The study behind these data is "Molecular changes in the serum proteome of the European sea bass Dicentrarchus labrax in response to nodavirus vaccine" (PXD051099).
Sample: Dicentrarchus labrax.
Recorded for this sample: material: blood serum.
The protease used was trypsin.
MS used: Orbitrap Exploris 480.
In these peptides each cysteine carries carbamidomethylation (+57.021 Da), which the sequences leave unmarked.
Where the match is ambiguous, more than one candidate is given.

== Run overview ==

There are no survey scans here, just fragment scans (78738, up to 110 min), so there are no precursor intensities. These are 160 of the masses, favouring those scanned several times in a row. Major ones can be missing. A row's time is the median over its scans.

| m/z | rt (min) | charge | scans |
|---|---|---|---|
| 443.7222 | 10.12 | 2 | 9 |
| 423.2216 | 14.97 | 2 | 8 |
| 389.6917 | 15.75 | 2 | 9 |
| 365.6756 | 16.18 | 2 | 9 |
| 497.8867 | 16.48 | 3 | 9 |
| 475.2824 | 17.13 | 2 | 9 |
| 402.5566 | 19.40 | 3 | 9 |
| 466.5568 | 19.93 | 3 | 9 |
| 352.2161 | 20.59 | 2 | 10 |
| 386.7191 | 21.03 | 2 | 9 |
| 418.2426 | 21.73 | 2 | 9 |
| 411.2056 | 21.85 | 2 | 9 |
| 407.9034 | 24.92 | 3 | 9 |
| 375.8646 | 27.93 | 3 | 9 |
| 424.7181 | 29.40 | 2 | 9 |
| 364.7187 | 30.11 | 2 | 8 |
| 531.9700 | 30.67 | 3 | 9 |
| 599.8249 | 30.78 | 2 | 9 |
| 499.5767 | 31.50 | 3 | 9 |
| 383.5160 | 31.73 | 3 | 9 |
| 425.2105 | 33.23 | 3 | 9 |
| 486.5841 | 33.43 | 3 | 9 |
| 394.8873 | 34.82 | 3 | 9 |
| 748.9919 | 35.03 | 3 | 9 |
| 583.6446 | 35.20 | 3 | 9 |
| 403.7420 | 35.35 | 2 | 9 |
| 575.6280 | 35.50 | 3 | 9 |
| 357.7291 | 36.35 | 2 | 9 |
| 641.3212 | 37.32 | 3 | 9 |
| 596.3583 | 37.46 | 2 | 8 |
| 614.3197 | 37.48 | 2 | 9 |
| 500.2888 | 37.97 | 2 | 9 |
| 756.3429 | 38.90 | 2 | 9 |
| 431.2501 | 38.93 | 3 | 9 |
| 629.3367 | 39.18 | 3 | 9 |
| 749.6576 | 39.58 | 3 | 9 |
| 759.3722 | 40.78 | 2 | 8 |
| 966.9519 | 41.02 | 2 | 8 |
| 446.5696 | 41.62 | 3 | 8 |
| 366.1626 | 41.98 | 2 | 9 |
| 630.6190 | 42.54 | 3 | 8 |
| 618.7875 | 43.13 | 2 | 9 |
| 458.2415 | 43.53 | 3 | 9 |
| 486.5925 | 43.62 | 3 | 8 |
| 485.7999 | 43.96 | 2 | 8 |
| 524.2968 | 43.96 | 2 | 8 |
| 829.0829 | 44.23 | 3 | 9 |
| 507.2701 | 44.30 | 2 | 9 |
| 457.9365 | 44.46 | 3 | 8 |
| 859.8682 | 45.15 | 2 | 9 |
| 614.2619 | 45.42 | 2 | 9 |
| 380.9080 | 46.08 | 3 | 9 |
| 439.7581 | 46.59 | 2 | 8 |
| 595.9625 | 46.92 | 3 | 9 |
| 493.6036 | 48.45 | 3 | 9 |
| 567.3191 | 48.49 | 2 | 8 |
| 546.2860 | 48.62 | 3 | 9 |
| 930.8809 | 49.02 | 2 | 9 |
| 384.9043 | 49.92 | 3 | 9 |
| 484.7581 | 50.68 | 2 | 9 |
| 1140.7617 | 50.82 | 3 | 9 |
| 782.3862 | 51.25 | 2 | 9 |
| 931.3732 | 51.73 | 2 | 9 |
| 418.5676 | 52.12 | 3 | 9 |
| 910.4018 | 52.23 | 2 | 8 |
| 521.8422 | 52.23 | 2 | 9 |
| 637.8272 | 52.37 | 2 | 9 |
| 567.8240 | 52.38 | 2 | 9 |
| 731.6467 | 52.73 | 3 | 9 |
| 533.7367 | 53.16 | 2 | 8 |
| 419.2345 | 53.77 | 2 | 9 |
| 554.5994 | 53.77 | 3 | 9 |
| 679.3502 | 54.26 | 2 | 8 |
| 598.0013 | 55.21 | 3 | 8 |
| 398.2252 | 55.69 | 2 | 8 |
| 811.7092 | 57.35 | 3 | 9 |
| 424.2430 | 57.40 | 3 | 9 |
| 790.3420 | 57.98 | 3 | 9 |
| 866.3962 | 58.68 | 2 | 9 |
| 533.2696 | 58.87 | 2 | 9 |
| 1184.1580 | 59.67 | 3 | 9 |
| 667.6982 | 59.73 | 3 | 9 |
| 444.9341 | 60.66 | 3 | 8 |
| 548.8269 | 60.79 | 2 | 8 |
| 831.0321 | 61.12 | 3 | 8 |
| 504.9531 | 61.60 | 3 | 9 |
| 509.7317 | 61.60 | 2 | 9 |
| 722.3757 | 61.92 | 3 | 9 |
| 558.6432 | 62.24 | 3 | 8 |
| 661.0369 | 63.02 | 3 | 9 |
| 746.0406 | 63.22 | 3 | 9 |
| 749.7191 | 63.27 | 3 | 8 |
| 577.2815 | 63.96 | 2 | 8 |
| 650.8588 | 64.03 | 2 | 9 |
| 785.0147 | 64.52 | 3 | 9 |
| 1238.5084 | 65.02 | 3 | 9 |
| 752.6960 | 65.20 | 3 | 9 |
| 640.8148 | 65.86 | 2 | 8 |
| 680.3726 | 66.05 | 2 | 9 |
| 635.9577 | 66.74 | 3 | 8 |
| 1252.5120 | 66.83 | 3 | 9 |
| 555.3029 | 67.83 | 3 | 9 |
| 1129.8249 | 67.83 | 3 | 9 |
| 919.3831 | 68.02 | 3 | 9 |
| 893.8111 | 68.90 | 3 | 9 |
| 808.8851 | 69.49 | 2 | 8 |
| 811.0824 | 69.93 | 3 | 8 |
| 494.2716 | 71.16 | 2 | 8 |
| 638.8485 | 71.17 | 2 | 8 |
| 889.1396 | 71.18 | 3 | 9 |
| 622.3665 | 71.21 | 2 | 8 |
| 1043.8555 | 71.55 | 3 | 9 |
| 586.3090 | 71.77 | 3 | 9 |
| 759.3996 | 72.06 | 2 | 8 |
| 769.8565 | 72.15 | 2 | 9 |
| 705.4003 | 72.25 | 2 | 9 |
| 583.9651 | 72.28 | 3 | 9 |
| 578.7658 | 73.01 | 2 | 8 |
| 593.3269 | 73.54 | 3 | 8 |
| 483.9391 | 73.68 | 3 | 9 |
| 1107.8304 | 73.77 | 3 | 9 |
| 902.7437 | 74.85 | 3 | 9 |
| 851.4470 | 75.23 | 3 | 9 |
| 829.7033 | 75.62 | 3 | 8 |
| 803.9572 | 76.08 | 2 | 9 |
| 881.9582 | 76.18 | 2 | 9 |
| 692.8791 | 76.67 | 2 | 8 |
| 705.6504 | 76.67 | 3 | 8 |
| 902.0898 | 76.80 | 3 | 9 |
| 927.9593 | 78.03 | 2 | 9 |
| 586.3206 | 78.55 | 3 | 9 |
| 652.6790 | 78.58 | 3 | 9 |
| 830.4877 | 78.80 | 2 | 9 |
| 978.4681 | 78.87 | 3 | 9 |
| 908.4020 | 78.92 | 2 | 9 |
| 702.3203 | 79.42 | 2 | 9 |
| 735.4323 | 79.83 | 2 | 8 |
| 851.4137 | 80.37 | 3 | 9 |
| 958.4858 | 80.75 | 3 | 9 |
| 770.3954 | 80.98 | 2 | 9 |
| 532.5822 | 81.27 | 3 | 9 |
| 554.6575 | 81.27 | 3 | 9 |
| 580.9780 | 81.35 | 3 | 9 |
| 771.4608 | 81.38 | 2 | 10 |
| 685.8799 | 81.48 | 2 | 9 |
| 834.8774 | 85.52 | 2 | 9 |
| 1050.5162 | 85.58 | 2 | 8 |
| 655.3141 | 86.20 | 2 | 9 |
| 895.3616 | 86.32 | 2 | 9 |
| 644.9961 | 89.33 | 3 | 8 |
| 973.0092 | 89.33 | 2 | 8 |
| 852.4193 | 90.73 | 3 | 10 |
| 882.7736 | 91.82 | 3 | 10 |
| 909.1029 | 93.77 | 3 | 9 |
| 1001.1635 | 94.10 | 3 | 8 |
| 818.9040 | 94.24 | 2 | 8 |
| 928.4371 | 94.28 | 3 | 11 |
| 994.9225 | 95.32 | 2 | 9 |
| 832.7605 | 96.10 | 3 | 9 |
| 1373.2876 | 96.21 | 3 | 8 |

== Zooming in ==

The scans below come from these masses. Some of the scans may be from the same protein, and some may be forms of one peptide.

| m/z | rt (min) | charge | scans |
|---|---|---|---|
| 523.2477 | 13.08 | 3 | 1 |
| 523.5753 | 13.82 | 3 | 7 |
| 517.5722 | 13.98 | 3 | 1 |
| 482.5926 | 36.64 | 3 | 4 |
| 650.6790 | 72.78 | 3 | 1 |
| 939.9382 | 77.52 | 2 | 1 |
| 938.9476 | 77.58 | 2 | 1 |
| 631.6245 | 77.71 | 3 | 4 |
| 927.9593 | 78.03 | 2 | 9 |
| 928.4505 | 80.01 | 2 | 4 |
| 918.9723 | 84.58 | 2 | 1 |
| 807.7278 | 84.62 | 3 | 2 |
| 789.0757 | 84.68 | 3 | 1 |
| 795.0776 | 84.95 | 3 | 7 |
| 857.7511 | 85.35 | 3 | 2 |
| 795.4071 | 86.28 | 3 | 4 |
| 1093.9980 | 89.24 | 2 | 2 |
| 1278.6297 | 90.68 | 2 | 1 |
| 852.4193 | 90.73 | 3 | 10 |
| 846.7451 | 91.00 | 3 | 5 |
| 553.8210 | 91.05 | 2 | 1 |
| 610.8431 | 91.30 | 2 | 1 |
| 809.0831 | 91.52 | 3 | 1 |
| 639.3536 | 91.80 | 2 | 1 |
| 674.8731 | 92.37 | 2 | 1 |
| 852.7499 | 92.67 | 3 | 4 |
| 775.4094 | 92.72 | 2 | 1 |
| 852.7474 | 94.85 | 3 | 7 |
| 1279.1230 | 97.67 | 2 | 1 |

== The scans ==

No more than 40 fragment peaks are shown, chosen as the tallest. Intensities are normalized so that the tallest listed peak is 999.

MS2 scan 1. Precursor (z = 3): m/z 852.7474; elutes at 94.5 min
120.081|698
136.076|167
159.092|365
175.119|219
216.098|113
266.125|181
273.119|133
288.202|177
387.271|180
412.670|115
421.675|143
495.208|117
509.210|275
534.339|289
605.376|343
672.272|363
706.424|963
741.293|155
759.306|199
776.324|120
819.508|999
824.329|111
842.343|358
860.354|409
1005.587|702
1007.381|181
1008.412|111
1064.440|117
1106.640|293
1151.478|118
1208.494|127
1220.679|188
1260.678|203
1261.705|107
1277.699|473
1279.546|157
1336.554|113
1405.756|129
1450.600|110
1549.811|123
Putative IDs:
1) HQN(+0.98)GAYSTFGSGAGNTWLTAFVLR	highly likely
Annotated peaks:
- 120.081: immonium F
- 136.076: immonium Y
- 159.092: immonium W
- 175.119: y1
- 216.098: internal-NT
- 266.125: b2
- 273.119: internal-GNT
- 288.202: y2
- 387.271: y3
- 421.675: b8-H2O^2
- 495.208: b9-H2O^2
- 509.210: b5
- 534.339: y4
- 605.376: y5
- 672.272: b6
- 706.424: y6
- 741.293: b7-H2O
- 759.306: b7
- 776.324: b16^2
- 819.508: y7
- 842.343: b8-H2O
- 860.354: b8
- 1005.587: y8
- 1064.440: b10
- 1106.640: y9
- 1151.478: b11
- 1208.494: b12
- 1220.679: y10
- 1260.678: y11-NH3
- 1277.699: y11
- 1336.554: b14
- 1405.756: y13
- 1450.600: b15
- 1549.811: y15

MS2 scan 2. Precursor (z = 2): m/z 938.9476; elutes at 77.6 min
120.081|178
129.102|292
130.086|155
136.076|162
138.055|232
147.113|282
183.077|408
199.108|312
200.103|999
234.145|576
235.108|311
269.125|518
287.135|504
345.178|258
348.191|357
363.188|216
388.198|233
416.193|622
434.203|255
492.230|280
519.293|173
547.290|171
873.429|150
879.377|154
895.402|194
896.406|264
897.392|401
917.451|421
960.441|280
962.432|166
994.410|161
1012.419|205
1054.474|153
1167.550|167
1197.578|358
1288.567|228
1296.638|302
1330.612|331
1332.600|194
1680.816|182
Putative IDs:
1) AQSFIYIDPTNIEESK with a sodium ion in place of a proton (+21.982 Da) (unlocalised)	highly likely
Annotated peaks:
- 120.081: immonium F
- 129.102: y1-H2O
- 130.086: y1-NH3
- 136.076: immonium Y
- 147.113: y1
- 183.077: b2-NH3
- 199.108: internal-PT
- 200.103: b2
- 234.145: y2
- 235.108: internal-SF
- 269.125: b3-H2O
- 287.135: b3
- 345.178: y3-H2O
- 348.191: internal-SFI
- 363.188: y3
- 416.193: b4-H2O
- 434.203: b4
- 492.230: y4
- 519.293: a5
- 547.290: b5
- 917.451: y8
- 960.441: b8
- 1054.474: y9
- 1167.550: y10
- 1330.612: y11

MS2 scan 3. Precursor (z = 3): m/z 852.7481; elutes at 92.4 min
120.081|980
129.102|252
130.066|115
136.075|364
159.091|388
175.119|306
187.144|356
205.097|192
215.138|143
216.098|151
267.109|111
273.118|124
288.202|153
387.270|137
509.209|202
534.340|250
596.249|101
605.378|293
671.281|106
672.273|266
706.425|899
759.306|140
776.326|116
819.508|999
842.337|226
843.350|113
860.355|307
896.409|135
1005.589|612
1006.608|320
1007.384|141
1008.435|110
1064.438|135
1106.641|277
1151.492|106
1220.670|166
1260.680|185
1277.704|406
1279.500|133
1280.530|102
The same precursor as scan 1, but 2 min earlier. A modification may sit on another residue here, which would move the fragments between the two sites. Recurring here: that scan's y4, y5, y6, y7, y8, y9, y10 and y11.
Putative IDs:
1) HQ(+0.98)NGAYSTFGSGAGNTWLTAFVLR	more likely than not
2) HQN(+0.98)GAYSTFGSGAGNTWLTAFVLR	less likely
Positional isomers that this scan does not fully resolve.
Annotated peaks (first sequence):
- 120.081: immonium F
- 136.075: immonium Y
- 159.091: immonium W
- 175.119: y1
- 187.144: internal-LT-CO
- 205.097: internal-FG
- 215.138: internal-LT
- 216.098: internal-NT
- 267.109: b2
- 273.118: internal-GNT
- 288.202: y2
- 387.270: y3
- 509.209: b5
- 534.340: y4
- 605.378: y5
- 672.273: b6
- 706.425: y6
- 759.306: b7
- 776.326: b16^2
- 819.508: y7
- 842.337: b8-H2O
- 860.355: b8
- 1005.589: y8
- 1064.438: b10
- 1106.641: y9
- 1220.670: y10
- 1260.680: y11-NH3
- 1277.704: y11

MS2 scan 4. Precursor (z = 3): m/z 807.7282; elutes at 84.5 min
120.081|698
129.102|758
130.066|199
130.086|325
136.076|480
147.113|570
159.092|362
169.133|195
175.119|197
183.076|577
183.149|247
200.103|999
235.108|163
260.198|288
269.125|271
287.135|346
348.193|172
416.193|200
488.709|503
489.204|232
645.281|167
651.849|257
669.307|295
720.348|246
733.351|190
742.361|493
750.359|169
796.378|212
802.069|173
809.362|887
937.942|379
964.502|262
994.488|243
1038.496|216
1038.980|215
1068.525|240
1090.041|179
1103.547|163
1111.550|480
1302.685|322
Putative IDs:
1) AQSFIYIDPTNIEESKTWLK with a potassium ion in place of a proton (+37.956 Da) (unlocalised)	about even
Annotated peaks:
- 120.081: immonium F
- 129.102: y1-H2O
- 130.086: y1-NH3
- 136.076: immonium Y
- 147.113: y1
- 159.092: immonium W
- 183.076: b2-NH3
- 200.103: b2
- 235.108: internal-SF
- 260.198: y2
- 269.125: b3-H2O
- 287.135: b3
- 348.193: internal-SFI
- 416.193: b4-H2O
- 937.942: b16^2
- 994.488: y16^2
- 1111.550: y18^2

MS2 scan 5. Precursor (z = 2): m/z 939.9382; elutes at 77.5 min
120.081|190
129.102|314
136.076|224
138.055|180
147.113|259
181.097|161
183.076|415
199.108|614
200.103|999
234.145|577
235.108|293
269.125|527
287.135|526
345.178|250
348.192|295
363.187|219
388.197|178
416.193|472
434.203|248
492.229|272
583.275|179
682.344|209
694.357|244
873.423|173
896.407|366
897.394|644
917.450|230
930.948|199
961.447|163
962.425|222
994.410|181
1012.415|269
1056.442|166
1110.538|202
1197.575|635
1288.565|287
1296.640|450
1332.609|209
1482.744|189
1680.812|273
Against scan 2, this peptide measures about 1.98 Da heavier. Shared peaks include scan 2's b2, b3, b4, y1, y2, y3, y4 and y8. Moved by the same mass: scan 2's b8 to 962.425, y9 to 1056.442.
Putative IDs:
1) AQSFIYIDPTNIEESK + an aluminium ion in place of three protons (+23.958 Da) (site open)	highly likely
Annotated peaks:
- 120.081: immonium F
- 129.102: y1-H2O
- 136.076: immonium Y
- 147.113: y1
- 181.097: internal-PT-H2O
- 183.076: b2-NH3
- 199.108: internal-PT
- 200.103: b2
- 234.145: y2
- 235.108: internal-SF
- 269.125: b3-H2O
- 287.135: b3
- 345.178: y3-H2O
- 348.192: internal-SFI
- 363.187: y3
- 416.193: b4-H2O
- 434.203: b4
- 492.229: y4
- 917.450: y8
- 962.425: b8
- 1056.442: y9

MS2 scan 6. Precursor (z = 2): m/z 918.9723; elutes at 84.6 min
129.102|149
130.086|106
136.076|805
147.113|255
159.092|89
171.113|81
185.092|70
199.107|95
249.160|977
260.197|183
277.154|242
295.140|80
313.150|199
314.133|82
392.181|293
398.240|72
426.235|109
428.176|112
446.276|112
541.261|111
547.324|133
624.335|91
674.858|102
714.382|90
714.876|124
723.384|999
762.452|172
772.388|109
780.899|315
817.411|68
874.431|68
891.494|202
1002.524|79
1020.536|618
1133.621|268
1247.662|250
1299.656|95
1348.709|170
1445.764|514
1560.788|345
Putative IDs:
1) YIDPTNIEESKTWLK	almost certain
Annotated peaks:
- 129.102: y1-H2O
- 130.086: y1-NH3
- 136.076: immonium Y
- 147.113: y1
- 159.092: immonium W
- 171.113: internal-PT-CO
- 199.107: internal-PT
- 249.160: a2
- 260.197: y2
- 277.154: b2
- 295.140: internal-PTN-H2O
- 313.150: internal-PTN
- 314.133: internal-DPT
- 392.181: b3
- 426.235: internal-PTNI
- 428.176: internal-DPTN
- 446.276: y3
- 547.324: y4
- 624.335: y10^2
- 674.858: y11^2
- 714.382: y12-H2O^2
- 714.876: y12-NH3^2
- 723.384: y12^2
- 762.452: y6
- 772.388: y13-NH3^2
- 780.899: y13^2
- 817.411: b7
- 891.494: y7
- 1002.524: y8-H2O
- 1020.536: y8
- 1133.621: y9
- 1247.662: y10
- 1348.709: y11
- 1445.764: y12
- 1560.788: y13

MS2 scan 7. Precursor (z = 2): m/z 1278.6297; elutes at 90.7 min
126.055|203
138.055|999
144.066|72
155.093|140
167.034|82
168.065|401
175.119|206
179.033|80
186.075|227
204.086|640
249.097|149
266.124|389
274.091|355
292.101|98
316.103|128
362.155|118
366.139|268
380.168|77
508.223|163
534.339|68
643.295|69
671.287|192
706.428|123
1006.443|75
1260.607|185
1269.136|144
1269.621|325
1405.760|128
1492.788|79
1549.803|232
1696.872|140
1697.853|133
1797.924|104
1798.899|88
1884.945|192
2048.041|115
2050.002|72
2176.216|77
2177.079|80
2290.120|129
Putative IDs:
1) HQNGAYSTFGSGAGNTWLTAFVLR with an M+1 precursor	almost certain
Annotated peaks:
- 175.119: y1
- 249.097: b2-NH3
- 266.124: b2
- 362.155: b3-H2O
- 380.168: b3
- 508.223: b5
- 534.339: y4
- 643.295: a6
- 671.287: b6
- 706.428: y6
- 1006.443: b9
- 1269.136: prec-H2O^2
- 1269.621: prec-NH3^2
- 1405.760: y13
- 1492.788: y14
- 1549.803: y15
- 1696.872: y16
- 1797.924: y17
- 1884.945: y18
- 2048.041: y19
- 2290.120: y22

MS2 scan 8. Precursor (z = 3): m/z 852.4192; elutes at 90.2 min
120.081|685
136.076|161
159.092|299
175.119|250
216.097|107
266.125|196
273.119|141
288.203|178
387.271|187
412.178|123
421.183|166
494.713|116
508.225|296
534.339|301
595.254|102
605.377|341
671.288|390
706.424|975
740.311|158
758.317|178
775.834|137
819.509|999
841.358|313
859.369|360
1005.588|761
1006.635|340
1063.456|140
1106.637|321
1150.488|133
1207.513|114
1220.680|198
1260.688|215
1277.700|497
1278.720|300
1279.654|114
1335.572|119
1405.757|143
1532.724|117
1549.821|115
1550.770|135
Against scan 1, the neutral mass is about 0.98 Da lighter. Recurring here: scan 1's y6, y7, y8, y9, y10, y11, y13 and y15. Moved by the same mass: scan 1's b5 to 508.225, b6 to 671.288, b7 to 758.317, b8 to 859.369, b10 to 1063.456.
Putative IDs:
1) HQNGAYSTFGSGAGNTWLTAFVLR	almost certain
Annotated peaks:
- 120.081: immonium F
- 136.076: immonium Y
- 159.092: immonium W
- 175.119: y1
- 216.097: internal-NT
- 266.125: b2
- 273.119: internal-GNT
- 288.203: y2
- 387.271: y3
- 421.183: b8-H2O^2
- 494.713: b9-H2O^2
- 508.225: b5
- 534.339: y4
- 595.254: b12-H2O^2
- 605.377: y5
- 671.288: b6
- 706.424: y6
- 740.311: b7-H2O
- 758.317: b7
- 775.834: b16^2
- 819.509: y7
- 841.358: b8-H2O
- 859.369: b8
- 1005.588: y8
- 1063.456: b10
- 1106.637: y9
- 1150.488: b11
- 1207.513: b12
- 1220.680: y10
- 1277.700: y11
- 1335.572: b14
- 1405.757: y13
- 1549.821: y15

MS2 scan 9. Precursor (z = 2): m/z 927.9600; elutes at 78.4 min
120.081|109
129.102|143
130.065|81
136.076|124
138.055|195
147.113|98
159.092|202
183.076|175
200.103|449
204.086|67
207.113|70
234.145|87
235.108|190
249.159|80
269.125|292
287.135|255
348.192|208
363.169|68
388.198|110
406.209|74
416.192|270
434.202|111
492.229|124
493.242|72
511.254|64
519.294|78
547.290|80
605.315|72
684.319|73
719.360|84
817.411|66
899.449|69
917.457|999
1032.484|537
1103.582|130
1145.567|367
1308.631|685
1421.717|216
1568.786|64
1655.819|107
Compared with scan 2, the neutral mass is about 21.98 Da lighter. Shared peaks include scan 2's b2, b3, b4, b5, y1, y2, y4 and y8. Moved by the same mass: scan 2's y9 to 1032.484, y10 to 1145.567, y11 to 1308.631.
Putative IDs:
1) AQSFIYIDPTNIEESK	almost certain
Annotated peaks:
- 120.081: immonium F
- 129.102: y1-H2O
- 136.076: immonium Y
- 147.113: y1
- 183.076: b2-NH3
- 200.103: b2
- 207.113: internal-SF-CO
- 234.145: y2
- 235.108: internal-SF
- 269.125: b3-H2O
- 287.135: b3
- 348.192: internal-SFI
- 406.209: a4
- 416.192: b4-H2O
- 434.202: b4
- 492.229: y4
- 511.254: internal-SFIY
- 519.294: a5
- 547.290: b5
- 605.315: y5
- 684.319: internal-PTNIEE
- 719.360: y6
- 899.449: y8-H2O
- 917.457: y8
- 1032.484: y9
- 1145.567: y10
- 1308.631: y11
- 1421.717: y12
- 1568.786: y13
- 1655.819: y14

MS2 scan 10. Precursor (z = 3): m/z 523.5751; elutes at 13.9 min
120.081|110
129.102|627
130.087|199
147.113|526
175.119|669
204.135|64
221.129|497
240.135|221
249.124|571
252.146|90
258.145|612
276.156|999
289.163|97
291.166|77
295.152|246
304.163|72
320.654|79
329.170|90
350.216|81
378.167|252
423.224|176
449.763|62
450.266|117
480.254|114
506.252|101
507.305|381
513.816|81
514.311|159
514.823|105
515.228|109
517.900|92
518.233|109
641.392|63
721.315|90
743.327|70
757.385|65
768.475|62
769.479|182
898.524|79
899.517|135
Putative IDs:
1) KQREN(+0.98)GCFEQSGK	more likely than not
Annotated peaks:
- 120.081: b2-H2O^2
- 129.102: y1-H2O
- 130.087: y1-NH3
- 147.113: y1
- 204.135: y2
- 240.135: b2-NH3
- 291.166: y3
- 320.654: b5-NH3^2
- 329.170: b5^2
- 517.900: prec-NH3^3
- 518.233: prec-NH3^3 isotope

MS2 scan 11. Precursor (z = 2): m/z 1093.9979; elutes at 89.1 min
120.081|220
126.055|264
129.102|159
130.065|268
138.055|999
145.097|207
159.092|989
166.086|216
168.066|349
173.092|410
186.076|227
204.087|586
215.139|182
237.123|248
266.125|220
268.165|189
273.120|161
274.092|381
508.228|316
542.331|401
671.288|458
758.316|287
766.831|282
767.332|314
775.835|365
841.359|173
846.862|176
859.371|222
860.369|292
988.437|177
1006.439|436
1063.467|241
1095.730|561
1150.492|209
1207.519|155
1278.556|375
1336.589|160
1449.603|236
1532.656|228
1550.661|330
Compared with scan 8, the neutral mass is about 368.25 Da lighter. The peaks in common include scan 8's b5, b6, b7, b8, b10, b11, b12 and b16^2. Shifted by that mass: scan 8's y4 to 166.086 (y1 here), y5 to 237.123 (y2 here).
Putative IDs:
1) HQNGAYSTFGSGAGNTWLTAF	almost certain
Annotated peaks:
- 120.081: immonium F
- 145.097: internal-TA-CO
- 159.092: immonium W
- 166.086: y1
- 173.092: internal-TA
- 215.139: internal-LT
- 237.123: y2
- 266.125: b2
- 273.120: internal-GNT
- 508.228: b5
- 671.288: b6
- 758.316: b7
- 766.831: b16-H2O^2
- 767.332: b16-H2O^2 isotope
- 775.835: b16^2
- 841.359: b8-H2O
- 859.371: b8
- 860.369: b17-NH3^2
- 988.437: b9-H2O
- 1006.439: b9
- 1063.467: b10
- 1150.492: b11
- 1207.519: b12
- 1278.556: b13
- 1449.603: b15
- 1532.656: b16-H2O
- 1550.661: b16

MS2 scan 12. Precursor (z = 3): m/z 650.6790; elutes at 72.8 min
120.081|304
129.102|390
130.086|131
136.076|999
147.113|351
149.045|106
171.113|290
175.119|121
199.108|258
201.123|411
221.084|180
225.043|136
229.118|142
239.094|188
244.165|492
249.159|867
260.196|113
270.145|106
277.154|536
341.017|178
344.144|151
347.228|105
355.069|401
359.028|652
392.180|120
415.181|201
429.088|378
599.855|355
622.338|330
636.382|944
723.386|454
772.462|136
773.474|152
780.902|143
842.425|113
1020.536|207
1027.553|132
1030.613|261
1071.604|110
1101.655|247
Compared with scan 6, the neutral mass is about 113.09 Da heavier. Recurring here: that scan's y1, y2, y8, y12^2 and y13^2.
Putative IDs:
1) IYIDPTNIEESKTWLK	highly likely
Annotated peaks:
- 129.102: y1-H2O
- 130.086: y1-NH3
- 136.076: immonium Y
- 147.113: y1
- 249.159: a2
- 260.196: y2
- 277.154: b2
- 392.180: internal-YID
- 723.386: y12^2
- 780.902: y13^2
- 1020.536: y8

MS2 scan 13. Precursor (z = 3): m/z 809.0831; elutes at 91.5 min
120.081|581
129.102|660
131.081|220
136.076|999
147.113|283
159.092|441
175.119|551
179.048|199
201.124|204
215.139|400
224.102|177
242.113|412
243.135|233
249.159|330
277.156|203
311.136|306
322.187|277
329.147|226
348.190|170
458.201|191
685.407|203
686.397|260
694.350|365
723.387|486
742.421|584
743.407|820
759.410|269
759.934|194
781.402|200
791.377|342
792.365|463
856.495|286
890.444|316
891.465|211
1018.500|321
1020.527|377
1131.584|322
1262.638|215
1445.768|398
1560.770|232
Putative IDs:
1) (+42.01)-AQSFIYIDPTNIEESKTWLK	less likely
Annotated peaks:
- 120.081: immonium F
- 129.102: y1-H2O
- 136.076: immonium Y
- 147.113: y1
- 159.092: immonium W
- 224.102: b2-H2O
- 242.113: b2
- 311.136: b3-H2O
- 329.147: b3
- 348.190: internal-SFI
- 458.201: b4-H2O
- 723.387: y12^2
- 1020.527: y8
- 1445.768: y12
- 1560.770: y13

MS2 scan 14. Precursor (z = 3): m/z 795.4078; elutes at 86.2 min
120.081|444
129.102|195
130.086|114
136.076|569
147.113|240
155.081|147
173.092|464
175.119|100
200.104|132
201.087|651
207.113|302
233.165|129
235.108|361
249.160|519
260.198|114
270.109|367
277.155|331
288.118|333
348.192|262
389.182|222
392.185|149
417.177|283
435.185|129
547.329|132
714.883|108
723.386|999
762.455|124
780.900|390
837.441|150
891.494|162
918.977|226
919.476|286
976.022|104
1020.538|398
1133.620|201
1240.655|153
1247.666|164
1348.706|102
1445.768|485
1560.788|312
Against scan 12, the neutral mass is about 434.19 Da heavier. The peaks in common include that scan's y1, y2, y8, y12^2 and y13^2.
Putative IDs:
1) AQ(+0.98)SFIYIDPTNIEESKTWLK	almost certain
Annotated peaks:
- 120.081: immonium F
- 129.102: y1-H2O
- 130.086: y1-NH3
- 136.076: immonium Y
- 147.113: y1
- 173.092: a2
- 201.087: b2
- 207.113: internal-SF-CO
- 235.108: internal-SF
- 249.160: internal-IY-CO
- 260.198: y2
- 270.109: b3-H2O
- 277.155: internal-IY
- 288.118: b3
- 348.192: internal-SFI
- 417.177: b4-H2O
- 435.185: b4
- 547.329: y4
- 714.883: y12-NH3^2
- 723.386: y12^2
- 762.455: y6
- 780.900: y13^2
- 837.441: y14^2
- 891.494: y7
- 918.977: y15^2
- 919.476: y15^2 isotope
- 1020.538: y8
- 1133.620: y9
- 1247.666: y10
- 1348.706: y11
- 1445.768: y12
- 1560.788: y13

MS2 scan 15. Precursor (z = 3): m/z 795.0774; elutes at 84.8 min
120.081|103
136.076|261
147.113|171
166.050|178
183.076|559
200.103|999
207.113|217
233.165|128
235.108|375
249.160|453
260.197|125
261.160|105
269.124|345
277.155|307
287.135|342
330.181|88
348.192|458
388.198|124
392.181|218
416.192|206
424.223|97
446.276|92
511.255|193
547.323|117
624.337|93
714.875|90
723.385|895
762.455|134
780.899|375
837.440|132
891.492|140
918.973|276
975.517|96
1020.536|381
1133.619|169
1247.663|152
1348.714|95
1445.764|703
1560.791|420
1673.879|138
Relative to scan 14, the neutral mass is about 0.99 Da lighter. The peaks in common include scan 14's y10, y11, y12, y12^2, y13, y13^2, y14^2 and y15^2. Shifted by that mass: scan 14's b3 to 287.135.
Putative IDs:
1) AQSFIYIDPTNIEESKTWLK	almost certain
Annotated peaks:
- 120.081: immonium F
- 136.076: immonium Y
- 147.113: y1
- 183.076: b2-NH3
- 200.103: b2
- 207.113: internal-SF-CO
- 233.165: internal-FI-CO
- 235.108: internal-SF
- 249.160: internal-IY-CO
- 260.197: y2
- 261.160: internal-FI
- 269.124: b3-H2O
- 277.155: internal-IY
- 287.135: b3
- 330.181: internal-SFI-H2O
- 348.192: internal-SFI
- 392.181: internal-YID
- 416.192: b4-H2O
- 424.223: internal-FIY
- 446.276: y3
- 511.255: internal-SFIY
- 547.323: y4
- 624.337: y10^2
- 714.875: y12-NH3^2
- 723.385: y12^2
- 762.455: y6
- 780.899: y13^2
- 837.440: y14^2
- 891.492: y7
- 918.973: y15^2
- 975.517: y16^2
- 1020.536: y8
- 1133.619: y9
- 1247.663: y10
- 1348.714: y11
- 1445.764: y12
- 1560.791: y13
- 1673.879: y14

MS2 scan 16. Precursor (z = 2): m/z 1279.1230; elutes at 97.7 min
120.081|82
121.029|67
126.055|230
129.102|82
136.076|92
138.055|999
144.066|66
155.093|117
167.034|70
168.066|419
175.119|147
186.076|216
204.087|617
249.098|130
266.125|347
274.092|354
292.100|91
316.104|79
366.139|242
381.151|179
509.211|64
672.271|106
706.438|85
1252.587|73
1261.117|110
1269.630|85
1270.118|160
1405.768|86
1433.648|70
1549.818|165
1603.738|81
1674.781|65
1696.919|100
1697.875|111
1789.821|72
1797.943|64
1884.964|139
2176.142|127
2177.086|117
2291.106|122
Putative IDs:
1) HQN(+0.98)GAYSTFGSGAGNTWLTAFVLR with an M+1 precursor	highly likely
Annotated peaks:
- 120.081: immonium F
- 136.076: immonium Y
- 175.119: y1
- 249.098: b2-NH3
- 266.125: b2
- 381.151: b3
- 509.211: b5
- 672.271: b6
- 706.438: y6
- 1269.630: prec-H2O^2
- 1270.118: prec-NH3^2
- 1405.768: y13
- 1549.818: y15
- 1797.943: y17
- 1884.964: y18
- 2291.106: y22

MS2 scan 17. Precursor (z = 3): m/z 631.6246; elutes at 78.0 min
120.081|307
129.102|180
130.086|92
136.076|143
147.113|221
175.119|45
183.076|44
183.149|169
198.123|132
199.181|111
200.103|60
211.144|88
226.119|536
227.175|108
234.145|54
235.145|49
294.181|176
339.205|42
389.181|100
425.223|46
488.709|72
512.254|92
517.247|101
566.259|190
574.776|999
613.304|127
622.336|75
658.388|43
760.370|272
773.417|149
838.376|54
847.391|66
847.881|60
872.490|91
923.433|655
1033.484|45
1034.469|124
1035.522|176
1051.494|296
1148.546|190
Putative IDs:
1) AQSFIYIDPTNIEESK with a calcium ion in place of two protons (+37.947 Da); the site is not settled	about even
Annotated peaks:
- 120.081: immonium F
- 129.102: y1-H2O
- 130.086: y1-NH3
- 136.076: immonium Y
- 147.113: y1
- 183.076: b2-NH3
- 200.103: b2
- 234.145: y2
- 838.376: y14-H2O^2
- 847.391: y14^2
- 1035.522: b9

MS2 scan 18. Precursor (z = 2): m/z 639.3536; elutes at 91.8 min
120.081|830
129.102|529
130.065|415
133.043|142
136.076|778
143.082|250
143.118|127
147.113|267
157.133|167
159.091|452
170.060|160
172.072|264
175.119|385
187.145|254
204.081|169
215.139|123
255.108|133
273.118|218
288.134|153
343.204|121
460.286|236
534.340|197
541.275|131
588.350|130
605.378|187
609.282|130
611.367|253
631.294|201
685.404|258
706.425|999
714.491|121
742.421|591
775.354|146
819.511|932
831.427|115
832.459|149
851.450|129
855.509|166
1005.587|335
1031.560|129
Against scan 8, this peptide measures about 1277.54 Da lighter. Shared peaks include scan 8's y1, y4, y5, y6, y7 and y8.
Putative IDs:
1) GNTWLTAFVLR	almost certain
Annotated peaks:
- 120.081: immonium F
- 159.091: immonium W
- 172.072: b2
- 175.119: y1
- 187.145: internal-LT-CO
- 215.139: internal-LT
- 255.108: b3-H2O
- 273.118: b3
- 288.134: internal-TW
- 534.340: y4
- 588.350: y5-NH3
- 605.378: y5
- 706.425: y6
- 819.511: y7
- 1005.587: y8

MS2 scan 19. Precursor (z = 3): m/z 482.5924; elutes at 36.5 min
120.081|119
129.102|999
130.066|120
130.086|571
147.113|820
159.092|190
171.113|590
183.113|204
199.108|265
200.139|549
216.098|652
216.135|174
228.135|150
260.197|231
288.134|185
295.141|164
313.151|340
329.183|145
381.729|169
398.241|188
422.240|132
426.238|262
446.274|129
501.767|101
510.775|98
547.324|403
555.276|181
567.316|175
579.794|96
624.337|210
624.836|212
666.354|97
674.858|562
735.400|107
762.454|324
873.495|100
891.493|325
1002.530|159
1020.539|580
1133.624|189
Compared with scan 6, this peptide measures about 391.17 Da lighter. Shared peaks include scan 6's y3, y4, y6, y7, y8, y9, y10^2 and y11^2. Moved by the same mass: that scan's b7 to 426.238 (b4 here).
Putative IDs:
1) PTNIEESKTWLK	almost certain
Annotated peaks:
- 129.102: y1-H2O
- 130.086: y1-NH3
- 147.113: y1
- 159.092: immonium W
- 171.113: a2
- 199.108: b2
- 200.139: internal-NI-CO
- 216.098: internal-TN
- 216.135: internal-SK
- 228.135: internal-NI
- 260.197: y2
- 288.134: internal-TW
- 295.141: b3-H2O
- 313.151: b3
- 329.183: internal-TNI
- 381.729: y6^2
- 398.241: a4
- 426.238: b4
- 446.274: y3
- 501.767: y8-H2O^2
- 510.775: y8^2
- 547.324: y4
- 555.276: b5
- 567.316: y9^2
- 624.337: y10^2
- 624.836: y10^2 isotope
- 666.354: y11-NH3^2
- 674.858: y11^2
- 762.454: y6
- 873.495: y7-H2O
- 891.493: y7
- 1002.530: y8-H2O
- 1020.539: y8
- 1133.624: y9

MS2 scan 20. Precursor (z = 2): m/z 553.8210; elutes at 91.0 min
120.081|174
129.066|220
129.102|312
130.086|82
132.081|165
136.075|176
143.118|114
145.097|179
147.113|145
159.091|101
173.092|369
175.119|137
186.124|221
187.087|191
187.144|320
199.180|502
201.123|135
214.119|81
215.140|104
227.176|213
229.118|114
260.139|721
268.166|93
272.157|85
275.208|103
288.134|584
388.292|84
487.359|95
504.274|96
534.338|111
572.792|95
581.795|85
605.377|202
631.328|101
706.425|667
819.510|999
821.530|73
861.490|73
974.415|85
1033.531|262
Against scan 18, the neutral mass is about 171.07 Da lighter. The peaks in common include that scan's y1, y4, y5, y6 and y7.
Putative IDs:
1) TWLTAFVLR	almost certain
Annotated peaks:
- 120.081: immonium F
- 145.097: internal-TA-CO
- 159.091: immonium W
- 173.092: internal-TA
- 175.119: y1
- 187.144: internal-LT-CO
- 215.140: internal-LT
- 260.139: a2
- 288.134: b2
- 534.338: y4
- 605.377: y5
- 706.425: y6
- 819.510: y7

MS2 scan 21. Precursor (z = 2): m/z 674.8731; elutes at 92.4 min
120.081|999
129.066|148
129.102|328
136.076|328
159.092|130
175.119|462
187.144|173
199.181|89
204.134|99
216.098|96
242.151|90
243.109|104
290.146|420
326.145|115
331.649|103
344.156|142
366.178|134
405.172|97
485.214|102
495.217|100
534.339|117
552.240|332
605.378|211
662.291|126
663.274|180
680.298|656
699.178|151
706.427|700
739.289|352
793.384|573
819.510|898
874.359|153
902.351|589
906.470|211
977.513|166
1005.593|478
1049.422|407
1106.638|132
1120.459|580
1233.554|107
Against scan 18, this peptide measures about 71.04 Da heavier. Recurring here: scan 18's y1, y4, y5, y6, y7 and y8. Shifted by that mass: scan 18's b2 to 243.109 (b3 here), b3 to 344.156 (b4 here).
Putative IDs:
1) AGNTWLTAFVLR	almost certain
Annotated peaks:
- 120.081: immonium F
- 129.066: b2
- 159.092: immonium W
- 175.119: y1
- 216.098: internal-NT
- 243.109: b3
- 326.145: b4-H2O
- 344.156: b4
- 534.339: y4
- 605.378: y5
- 706.427: y6
- 819.510: y7
- 1005.593: y8
- 1106.638: y9

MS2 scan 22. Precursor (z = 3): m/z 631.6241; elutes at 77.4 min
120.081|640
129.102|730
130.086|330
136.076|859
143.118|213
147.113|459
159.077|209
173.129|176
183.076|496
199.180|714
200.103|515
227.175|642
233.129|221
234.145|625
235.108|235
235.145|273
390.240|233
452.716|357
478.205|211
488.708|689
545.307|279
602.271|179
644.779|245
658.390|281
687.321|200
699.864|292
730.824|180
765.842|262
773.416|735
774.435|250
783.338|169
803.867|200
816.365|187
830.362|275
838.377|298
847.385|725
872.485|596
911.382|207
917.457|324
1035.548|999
Putative IDs:
1) AQSFIYIDPTNIEESK and a calcium ion in place of two protons (+37.947 Da), position not fixed by the fragments	about even
Annotated peaks:
- 120.081: immonium F
- 129.102: y1-H2O
- 130.086: y1-NH3
- 136.076: immonium Y
- 147.113: y1
- 183.076: b2-NH3
- 200.103: b2
- 234.145: y2
- 390.240: internal-IYI
- 803.867: y13^2
- 838.377: y14-H2O^2
- 847.385: y14^2
- 917.457: y8

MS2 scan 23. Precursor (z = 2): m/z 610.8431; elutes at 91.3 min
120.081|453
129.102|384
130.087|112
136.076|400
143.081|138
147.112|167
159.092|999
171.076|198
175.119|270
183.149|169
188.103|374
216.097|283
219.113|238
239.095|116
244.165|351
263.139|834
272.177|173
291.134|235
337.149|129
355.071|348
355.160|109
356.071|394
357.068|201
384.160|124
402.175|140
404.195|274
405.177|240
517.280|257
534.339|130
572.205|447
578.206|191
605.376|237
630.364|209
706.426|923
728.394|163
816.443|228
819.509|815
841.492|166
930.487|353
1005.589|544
Relative to scan 18, the neutral mass is about 57.02 Da lighter. The peaks in common include that scan's y1, y4, y5, y6, y7 and y8. Moved by the same mass: scan 18's b3 to 216.097 (b2 here).
Putative IDs:
1) NTWLTAFVLR	almost certain
Annotated peaks:
- 120.081: immonium F
- 159.092: immonium W
- 175.119: y1
- 188.103: a2
- 216.097: b2
- 219.113: internal-AF
- 402.175: b3
- 534.339: y4
- 605.376: y5
- 706.426: y6
- 819.509: y7
- 1005.589: y8

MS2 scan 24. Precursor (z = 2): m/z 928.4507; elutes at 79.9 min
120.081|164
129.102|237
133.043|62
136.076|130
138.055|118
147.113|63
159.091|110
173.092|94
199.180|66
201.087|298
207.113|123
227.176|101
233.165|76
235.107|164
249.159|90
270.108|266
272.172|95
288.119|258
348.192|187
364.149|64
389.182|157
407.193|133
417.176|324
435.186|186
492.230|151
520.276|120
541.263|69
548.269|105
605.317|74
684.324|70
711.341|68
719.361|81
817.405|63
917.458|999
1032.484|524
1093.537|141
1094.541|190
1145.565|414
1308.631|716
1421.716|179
Against scan 9, the neutral mass is about 0.98 Da heavier. The peaks in common include that scan's y4, y5, y6, y8, y9, y10, y11 and y12. Moved by the same mass: that scan's b2 to 201.087, b3 to 288.119, b4 to 435.186, b5 to 548.269.
Putative IDs:
1) AQ(+0.98)SFIYIDPTNIEESK	almost certain
Annotated peaks:
- 120.081: immonium F
- 129.102: y1-H2O
- 136.076: immonium Y
- 147.113: y1
- 173.092: a2
- 201.087: b2
- 207.113: internal-SF-CO
- 235.107: internal-SF
- 270.108: b3-H2O
- 288.119: b3
- 348.192: internal-SFI
- 364.149: internal-Q(+0.98)SF
- 407.193: a4
- 417.176: b4-H2O
- 435.186: b4
- 492.230: y4
- 520.276: a5
- 548.269: b5
- 605.317: y5
- 684.324: internal-PTNIEE
- 711.341: b6
- 719.361: y6
- 917.458: y8
- 1032.484: y9
- 1145.565: y10
- 1308.631: y11
- 1421.716: y12

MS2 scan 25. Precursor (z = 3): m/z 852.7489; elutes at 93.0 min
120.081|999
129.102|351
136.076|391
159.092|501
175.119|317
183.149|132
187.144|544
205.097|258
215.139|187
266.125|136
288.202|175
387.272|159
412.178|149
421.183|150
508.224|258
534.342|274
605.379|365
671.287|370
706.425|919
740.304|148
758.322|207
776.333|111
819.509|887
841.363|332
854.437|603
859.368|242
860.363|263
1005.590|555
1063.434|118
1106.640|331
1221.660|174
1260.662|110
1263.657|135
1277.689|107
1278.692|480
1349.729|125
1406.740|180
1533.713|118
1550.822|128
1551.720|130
The same precursor as scan 1, but 2 min earlier. A modification may sit on another residue here, which would move the fragments between the two sites. Shared peaks include that scan's y2, y3, y4, y5, y6, y7, y8 and y9.
Putative IDs:
1) HQNGAYSTFGSGAGN(+0.98)TWLTAFVLR	almost certain
Annotated peaks:
- 120.081: immonium F
- 136.076: immonium Y
- 159.092: immonium W
- 175.119: y1
- 187.144: internal-LT-CO
- 205.097: internal-FG
- 215.139: internal-LT
- 266.125: b2
- 288.202: y2
- 387.272: y3
- 421.183: b8-H2O^2
- 508.224: b5
- 534.342: y4
- 605.379: y5
- 671.287: b6
- 706.425: y6
- 740.304: b7-H2O
- 758.322: b7
- 776.333: b16^2
- 819.509: y7
- 841.363: b8-H2O
- 859.368: b8
- 860.363: b17-H2O^2
- 1005.590: y8
- 1106.640: y9
- 1221.660: y10
- 1260.662: y11-H2O
- 1278.692: y11
- 1349.729: y12
- 1406.740: y13
- 1550.822: y15

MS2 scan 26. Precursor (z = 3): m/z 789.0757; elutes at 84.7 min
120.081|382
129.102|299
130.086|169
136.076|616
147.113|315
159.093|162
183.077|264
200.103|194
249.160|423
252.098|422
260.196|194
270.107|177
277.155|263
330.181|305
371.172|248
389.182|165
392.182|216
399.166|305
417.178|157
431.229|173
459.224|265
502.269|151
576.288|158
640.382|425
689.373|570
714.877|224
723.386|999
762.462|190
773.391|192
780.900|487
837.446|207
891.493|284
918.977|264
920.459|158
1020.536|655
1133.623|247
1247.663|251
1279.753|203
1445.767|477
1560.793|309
Relative to scan 15, this peptide measures about 18.01 Da lighter. The peaks in common include that scan's y9, y10, y12, y12^2, y13, y13^2, y14^2 and y15^2.
Putative IDs:
1) AQS(-18.01)FIYIDPTNIEESKTWLK	highly likely
Annotated peaks:
- 120.081: immonium F
- 129.102: y1-H2O
- 130.086: y1-NH3
- 136.076: immonium Y
- 147.113: y1
- 159.093: immonium W
- 183.077: b2-NH3
- 200.103: b2
- 249.160: internal-IY-CO
- 252.098: b3-NH3
- 260.196: y2
- 277.155: internal-IY
- 330.181: internal-S(-18.01)FI
- 392.182: internal-YID
- 399.166: b4-NH3
- 714.877: y12-NH3^2
- 723.386: y12^2
- 780.900: y13^2
- 837.446: y14^2
- 891.493: y7
- 918.977: y15^2
- 920.459: b8
- 1020.536: y8
- 1133.623: y9
- 1247.663: y10
- 1445.767: y12
- 1560.793: y13

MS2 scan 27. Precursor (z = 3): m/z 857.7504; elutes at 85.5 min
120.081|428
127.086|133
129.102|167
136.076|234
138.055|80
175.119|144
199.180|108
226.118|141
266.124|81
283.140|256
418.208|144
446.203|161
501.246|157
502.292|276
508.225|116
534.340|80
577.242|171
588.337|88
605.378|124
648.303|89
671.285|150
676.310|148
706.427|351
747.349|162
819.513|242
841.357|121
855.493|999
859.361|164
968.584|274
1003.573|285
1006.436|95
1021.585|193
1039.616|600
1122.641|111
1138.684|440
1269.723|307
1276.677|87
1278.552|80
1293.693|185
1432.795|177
Compared with scan 8, the neutral mass is about 15.99 Da heavier. The peaks in common include scan 8's b5, b6, b8, y1, y4, y5, y6 and y7. Shifted by that mass: scan 8's y8 to 1021.585, y9 to 1122.641, y11 to 1293.693.
Putative IDs:
1) HQNGAYSTFGSGAGNTW(+15.99)LTAFVLR	highly likely
Annotated peaks:
- 120.081: immonium F
- 136.076: immonium Y
- 175.119: y1
- 266.124: b2
- 502.292: y8-H2O^2
- 508.225: b5
- 534.340: y4
- 605.378: y5
- 671.285: b6
- 706.427: y6
- 819.513: y7
- 841.357: b8-H2O
- 859.361: b8
- 1003.573: y8-H2O
- 1006.436: b9
- 1021.585: y8
- 1122.641: y9
- 1276.677: y11-NH3
- 1278.552: b13
- 1293.693: y11

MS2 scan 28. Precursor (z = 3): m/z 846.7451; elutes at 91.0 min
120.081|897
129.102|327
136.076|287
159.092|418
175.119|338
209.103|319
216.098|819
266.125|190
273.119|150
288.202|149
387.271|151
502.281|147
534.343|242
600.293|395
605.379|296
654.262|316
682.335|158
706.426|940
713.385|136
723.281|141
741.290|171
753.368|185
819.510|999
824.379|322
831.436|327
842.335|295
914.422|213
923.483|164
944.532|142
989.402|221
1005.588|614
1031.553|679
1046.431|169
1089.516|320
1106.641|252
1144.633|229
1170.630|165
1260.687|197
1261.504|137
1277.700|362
Against scan 8, the neutral mass is about 17.02 Da lighter. Shared peaks include scan 8's y3, y4, y5, y6, y7, y8, y9 and y11. Moved by the same mass: that scan's b6 to 654.262, b7 to 741.290, b8 to 842.335, b10 to 1046.431.
Putative IDs:
1) HQN(-17.03)GAYSTFGSGAGNTWLTAFVLR	more likely than not
Annotated peaks:
- 120.081: immonium F
- 136.076: immonium Y
- 159.092: immonium W
- 175.119: y1
- 216.098: internal-NT
- 266.125: b2
- 273.119: internal-GNT
- 288.202: y2
- 387.271: y3
- 534.343: y4
- 605.379: y5
- 654.262: b6
- 706.426: y6
- 723.281: b7-H2O
- 741.290: b7
- 819.510: y7
- 842.335: b8
- 989.402: b9
- 1005.588: y8
- 1046.431: b10
- 1106.641: y9
- 1260.687: y11-NH3
- 1277.700: y11

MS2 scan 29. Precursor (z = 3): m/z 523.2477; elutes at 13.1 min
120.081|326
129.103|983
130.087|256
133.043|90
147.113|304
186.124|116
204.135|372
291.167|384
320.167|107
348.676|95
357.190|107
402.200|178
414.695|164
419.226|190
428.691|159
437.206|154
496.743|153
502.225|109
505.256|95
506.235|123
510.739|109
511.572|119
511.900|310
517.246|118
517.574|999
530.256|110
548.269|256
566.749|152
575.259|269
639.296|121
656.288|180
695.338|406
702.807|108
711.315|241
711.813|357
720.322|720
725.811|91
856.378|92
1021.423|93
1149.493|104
Putative IDs:
1) KQRENGCFEQSGK	almost certain
Annotated peaks:
- 120.081: b2-H2O^2
- 129.103: y1-H2O
- 130.087: y1-NH3
- 133.043: immonium C(cam)
- 147.113: y1
- 186.124: y2-H2O
- 204.135: y2
- 291.167: y3
- 320.167: b5-NH3^2
- 348.676: b6-NH3^2
- 357.190: b6^2
- 402.200: y4-NH3
- 419.226: y4
- 428.691: b7-NH3^2
- 437.206: b7^2
- 502.225: b8-NH3^2
- 510.739: b8^2
- 517.246: prec-H2O^3
- 517.574: prec-NH3^3
- 530.256: y5-H2O
- 548.269: y5
- 566.749: b9-NH3^2
- 575.259: b9^2
- 639.296: b10^2
- 656.288: y11^2
- 695.338: y6
- 702.807: b12-NH3^2
- 711.315: b12^2
- 711.813: y12-NH3^2
- 720.322: y12^2
- 856.378: b7-NH3

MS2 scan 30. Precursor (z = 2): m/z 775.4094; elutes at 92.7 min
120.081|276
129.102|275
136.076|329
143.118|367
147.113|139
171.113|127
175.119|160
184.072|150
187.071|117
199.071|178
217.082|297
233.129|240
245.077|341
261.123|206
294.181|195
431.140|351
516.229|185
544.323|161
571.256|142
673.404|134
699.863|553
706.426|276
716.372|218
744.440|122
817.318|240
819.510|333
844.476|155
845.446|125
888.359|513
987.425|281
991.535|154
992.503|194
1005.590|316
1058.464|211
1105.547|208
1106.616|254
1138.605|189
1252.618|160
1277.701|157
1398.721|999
Compared with scan 21, the neutral mass is about 201.07 Da heavier. Recurring here: that scan's y1, y6, y7 and y8.
Putative IDs:
1) GSGAGNTWLTAFVLR	highly likely
Annotated peaks:
- 120.081: immonium F
- 175.119: y1
- 184.072: b3-H2O
- 706.426: y6
- 819.510: y7
- 1005.590: y8
- 1277.701: y11

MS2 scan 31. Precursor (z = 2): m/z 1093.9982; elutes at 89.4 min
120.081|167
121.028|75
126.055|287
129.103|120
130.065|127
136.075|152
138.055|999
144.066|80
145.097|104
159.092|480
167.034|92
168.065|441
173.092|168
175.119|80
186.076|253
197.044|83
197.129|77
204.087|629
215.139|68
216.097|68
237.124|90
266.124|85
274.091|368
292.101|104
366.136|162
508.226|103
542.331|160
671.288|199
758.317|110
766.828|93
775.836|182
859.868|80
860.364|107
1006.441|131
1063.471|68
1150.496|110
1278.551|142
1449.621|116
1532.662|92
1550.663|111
Same precursor as scan 11 and at about the same time. The peaks in common include scan 11's b9, b10, b11, b13, b15, b16, b16^2 and y2.
Putative IDs:
1) HQNGAYSTFGSGAGNTWLTAF	almost certain
Annotated peaks:
- 120.081: immonium F
- 136.075: immonium Y
- 159.092: immonium W
- 216.097: internal-SGA
- 237.124: y2
- 266.124: b2
- 508.226: b5
- 671.288: b6
- 758.317: b7
- 766.828: b16-H2O^2
- 775.836: b16^2
- 859.868: b17-H2O^2
- 860.364: b17-NH3^2
- 1006.441: b9
- 1063.471: b10
- 1150.496: b11
- 1278.551: b13
- 1449.621: b15
- 1532.662: b16-H2O
- 1550.663: b16

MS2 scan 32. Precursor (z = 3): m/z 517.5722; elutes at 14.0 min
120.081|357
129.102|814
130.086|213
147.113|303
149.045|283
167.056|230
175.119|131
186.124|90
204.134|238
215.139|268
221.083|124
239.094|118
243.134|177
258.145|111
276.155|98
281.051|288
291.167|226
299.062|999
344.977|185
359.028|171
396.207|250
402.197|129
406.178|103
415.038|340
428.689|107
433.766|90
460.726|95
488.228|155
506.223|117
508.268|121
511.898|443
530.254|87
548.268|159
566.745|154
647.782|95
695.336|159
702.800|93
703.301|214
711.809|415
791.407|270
Relative to scan 29, this peptide measures about 17.03 Da lighter. Recurring here: scan 29's y1, y2, y3, y5 and y6. Moved by the same mass, divided by the ion's charge: that scan's b7^2 to 428.689, b9^2 to 566.745, b12^2 to 702.800, y11^2 to 647.782, y12^2 to 711.809.
Putative IDs:
1) KQREN(-17.03)GCFEQSGK	about even
2) KQ(-17.03)RENGCFEQSGK	less likely
Positional isomers that this scan does not fully resolve.
Annotated peaks (first sequence):
- 120.081: b2-H2O^2
- 129.102: y1-H2O
- 130.086: y1-NH3
- 147.113: y1
- 186.124: y2-H2O
- 204.134: y2
- 291.167: y3
- 402.197: y4-NH3
- 428.689: b7^2
- 511.898: prec-NH3^3
- 530.254: y5-H2O
- 548.268: y5
- 566.745: b9^2
- 647.782: y11^2
- 695.336: y6
- 702.800: b12^2
- 703.301: y12-NH3^2
- 711.809: y12^2

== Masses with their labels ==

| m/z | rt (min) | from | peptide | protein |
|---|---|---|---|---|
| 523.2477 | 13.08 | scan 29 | KQRENGCFEQSGK | Alpha-2-macroglobulin (A0A8P4G730) |
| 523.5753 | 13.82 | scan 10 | KQREN(+0.98)GCFEQSGK (uncertain) | Alpha-2-macroglobulin (A0A8P4G730), if the peptide is right |
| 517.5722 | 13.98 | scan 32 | KQREN(-17.03)GCFEQSGK (uncertain) | Alpha-2-macroglobulin (A0A8P4G730), if the peptide is right |
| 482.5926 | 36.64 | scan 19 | PTNIEESKTWLK | Alpha-2-macroglobulin (A0A8P4G730) |
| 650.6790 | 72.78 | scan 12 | IYIDPTNIEESKTWLK | Alpha-2-macroglobulin (A0A8P4G730) |
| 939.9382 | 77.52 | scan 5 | AQSFIYIDPTNIEESK, carrying an aluminium ion in place of three protons (+23.958 Da) at an undetermined site | Alpha-2-macroglobulin (A0A8P4G730) |
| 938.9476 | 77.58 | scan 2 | AQSFIYIDPTNIEESK plus a sodium ion in place of a proton (+21.982 Da), site not determined | Alpha-2-macroglobulin (A0A8P4G730) |
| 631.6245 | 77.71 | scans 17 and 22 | AQSFIYIDPTNIEESK plus a calcium ion in place of two protons (+37.947 Da), site not determined (only a guess) | Alpha-2-macroglobulin (A0A8P4G730), if the peptide is right |
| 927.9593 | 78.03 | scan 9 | AQSFIYIDPTNIEESK | Alpha-2-macroglobulin (A0A8P4G730) |
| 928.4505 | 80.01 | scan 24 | AQ(+0.98)SFIYIDPTNIEESK | Alpha-2-macroglobulin (A0A8P4G730) |
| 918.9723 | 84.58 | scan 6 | YIDPTNIEESKTWLK | Alpha-2-macroglobulin (A0A8P4G730) |
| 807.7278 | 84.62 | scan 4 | AQSFIYIDPTNIEESKTWLK + a potassium ion in place of a proton (+37.956 Da) (site open) (only a guess) | Alpha-2-macroglobulin (A0A8P4G730), if the peptide is right |
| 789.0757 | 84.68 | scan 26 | AQS(-18.01)FIYIDPTNIEESKTWLK | Alpha-2-macroglobulin (A0A8P4G730) |
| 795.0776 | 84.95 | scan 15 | AQSFIYIDPTNIEESKTWLK | Alpha-2-macroglobulin (A0A8P4G730) |
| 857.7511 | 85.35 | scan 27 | HQNGAYSTFGSGAGNTW(+15.99)LTAFVLR | Alpha-2-macroglobulin (A0A8P4G730) |
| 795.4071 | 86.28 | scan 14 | AQ(+0.98)SFIYIDPTNIEESKTWLK | Alpha-2-macroglobulin (A0A8P4G730) |
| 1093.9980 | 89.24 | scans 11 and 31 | HQNGAYSTFGSGAGNTWLTAF | Alpha-2-macroglobulin (A0A8P4G730) |
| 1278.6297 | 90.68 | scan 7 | HQNGAYSTFGSGAGNTWLTAFVLR with an M+1 precursor | Alpha-2-macroglobulin (A0A8P4G730) |
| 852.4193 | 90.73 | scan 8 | HQNGAYSTFGSGAGNTWLTAFVLR | Alpha-2-macroglobulin (A0A8P4G730) |
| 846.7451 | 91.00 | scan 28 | HQN(-17.03)GAYSTFGSGAGNTWLTAFVLR (uncertain) | Alpha-2-macroglobulin (A0A8P4G730), if the peptide is right |
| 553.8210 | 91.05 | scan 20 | TWLTAFVLR | Alpha-2-macroglobulin (A0A8P4G730) |
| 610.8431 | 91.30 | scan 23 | NTWLTAFVLR | Alpha-2-macroglobulin (A0A8P4G730) |
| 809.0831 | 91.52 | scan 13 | (+42.01)-AQSFIYIDPTNIEESKTWLK (only a guess) | Alpha-2-macroglobulin (A0A8P4G730), if the peptide is right |
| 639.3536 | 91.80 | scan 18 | GNTWLTAFVLR | Alpha-2-macroglobulin (A0A8P4G730) |
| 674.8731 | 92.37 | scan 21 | AGNTWLTAFVLR | Alpha-2-macroglobulin (A0A8P4G730) |
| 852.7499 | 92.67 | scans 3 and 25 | HQNGAYSTFGSGAGN(+0.98)TWLTAFVLR | Alpha-2-macroglobulin (A0A8P4G730) |
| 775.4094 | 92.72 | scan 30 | GSGAGNTWLTAFVLR | Alpha-2-macroglobulin (A0A8P4G730) |
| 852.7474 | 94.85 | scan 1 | HQN(+0.98)GAYSTFGSGAGNTWLTAFVLR | Alpha-2-macroglobulin (A0A8P4G730) |
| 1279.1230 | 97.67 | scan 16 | HQN(+0.98)GAYSTFGSGAGNTWLTAFVLR with an M+1 precursor | Alpha-2-macroglobulin (A0A8P4G730) |

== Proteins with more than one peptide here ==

- Scans 1, 2, 3, 5, 6, 7, 8, 9, 11, 12, 14, 15, 16, 18, 19, 20, 21, 23, 24, 25, 26, 27, 29, 30 and 31: 13 peptides of Alpha-2-macroglobulin (LOC127362165, A0A8P4G730). These scans cover residues 1034-1057, 1062-1081 and 1083-1095 of its 1460 residues. Scans 4, 10, 13, 17, 22, 28 and 32 may belong here too.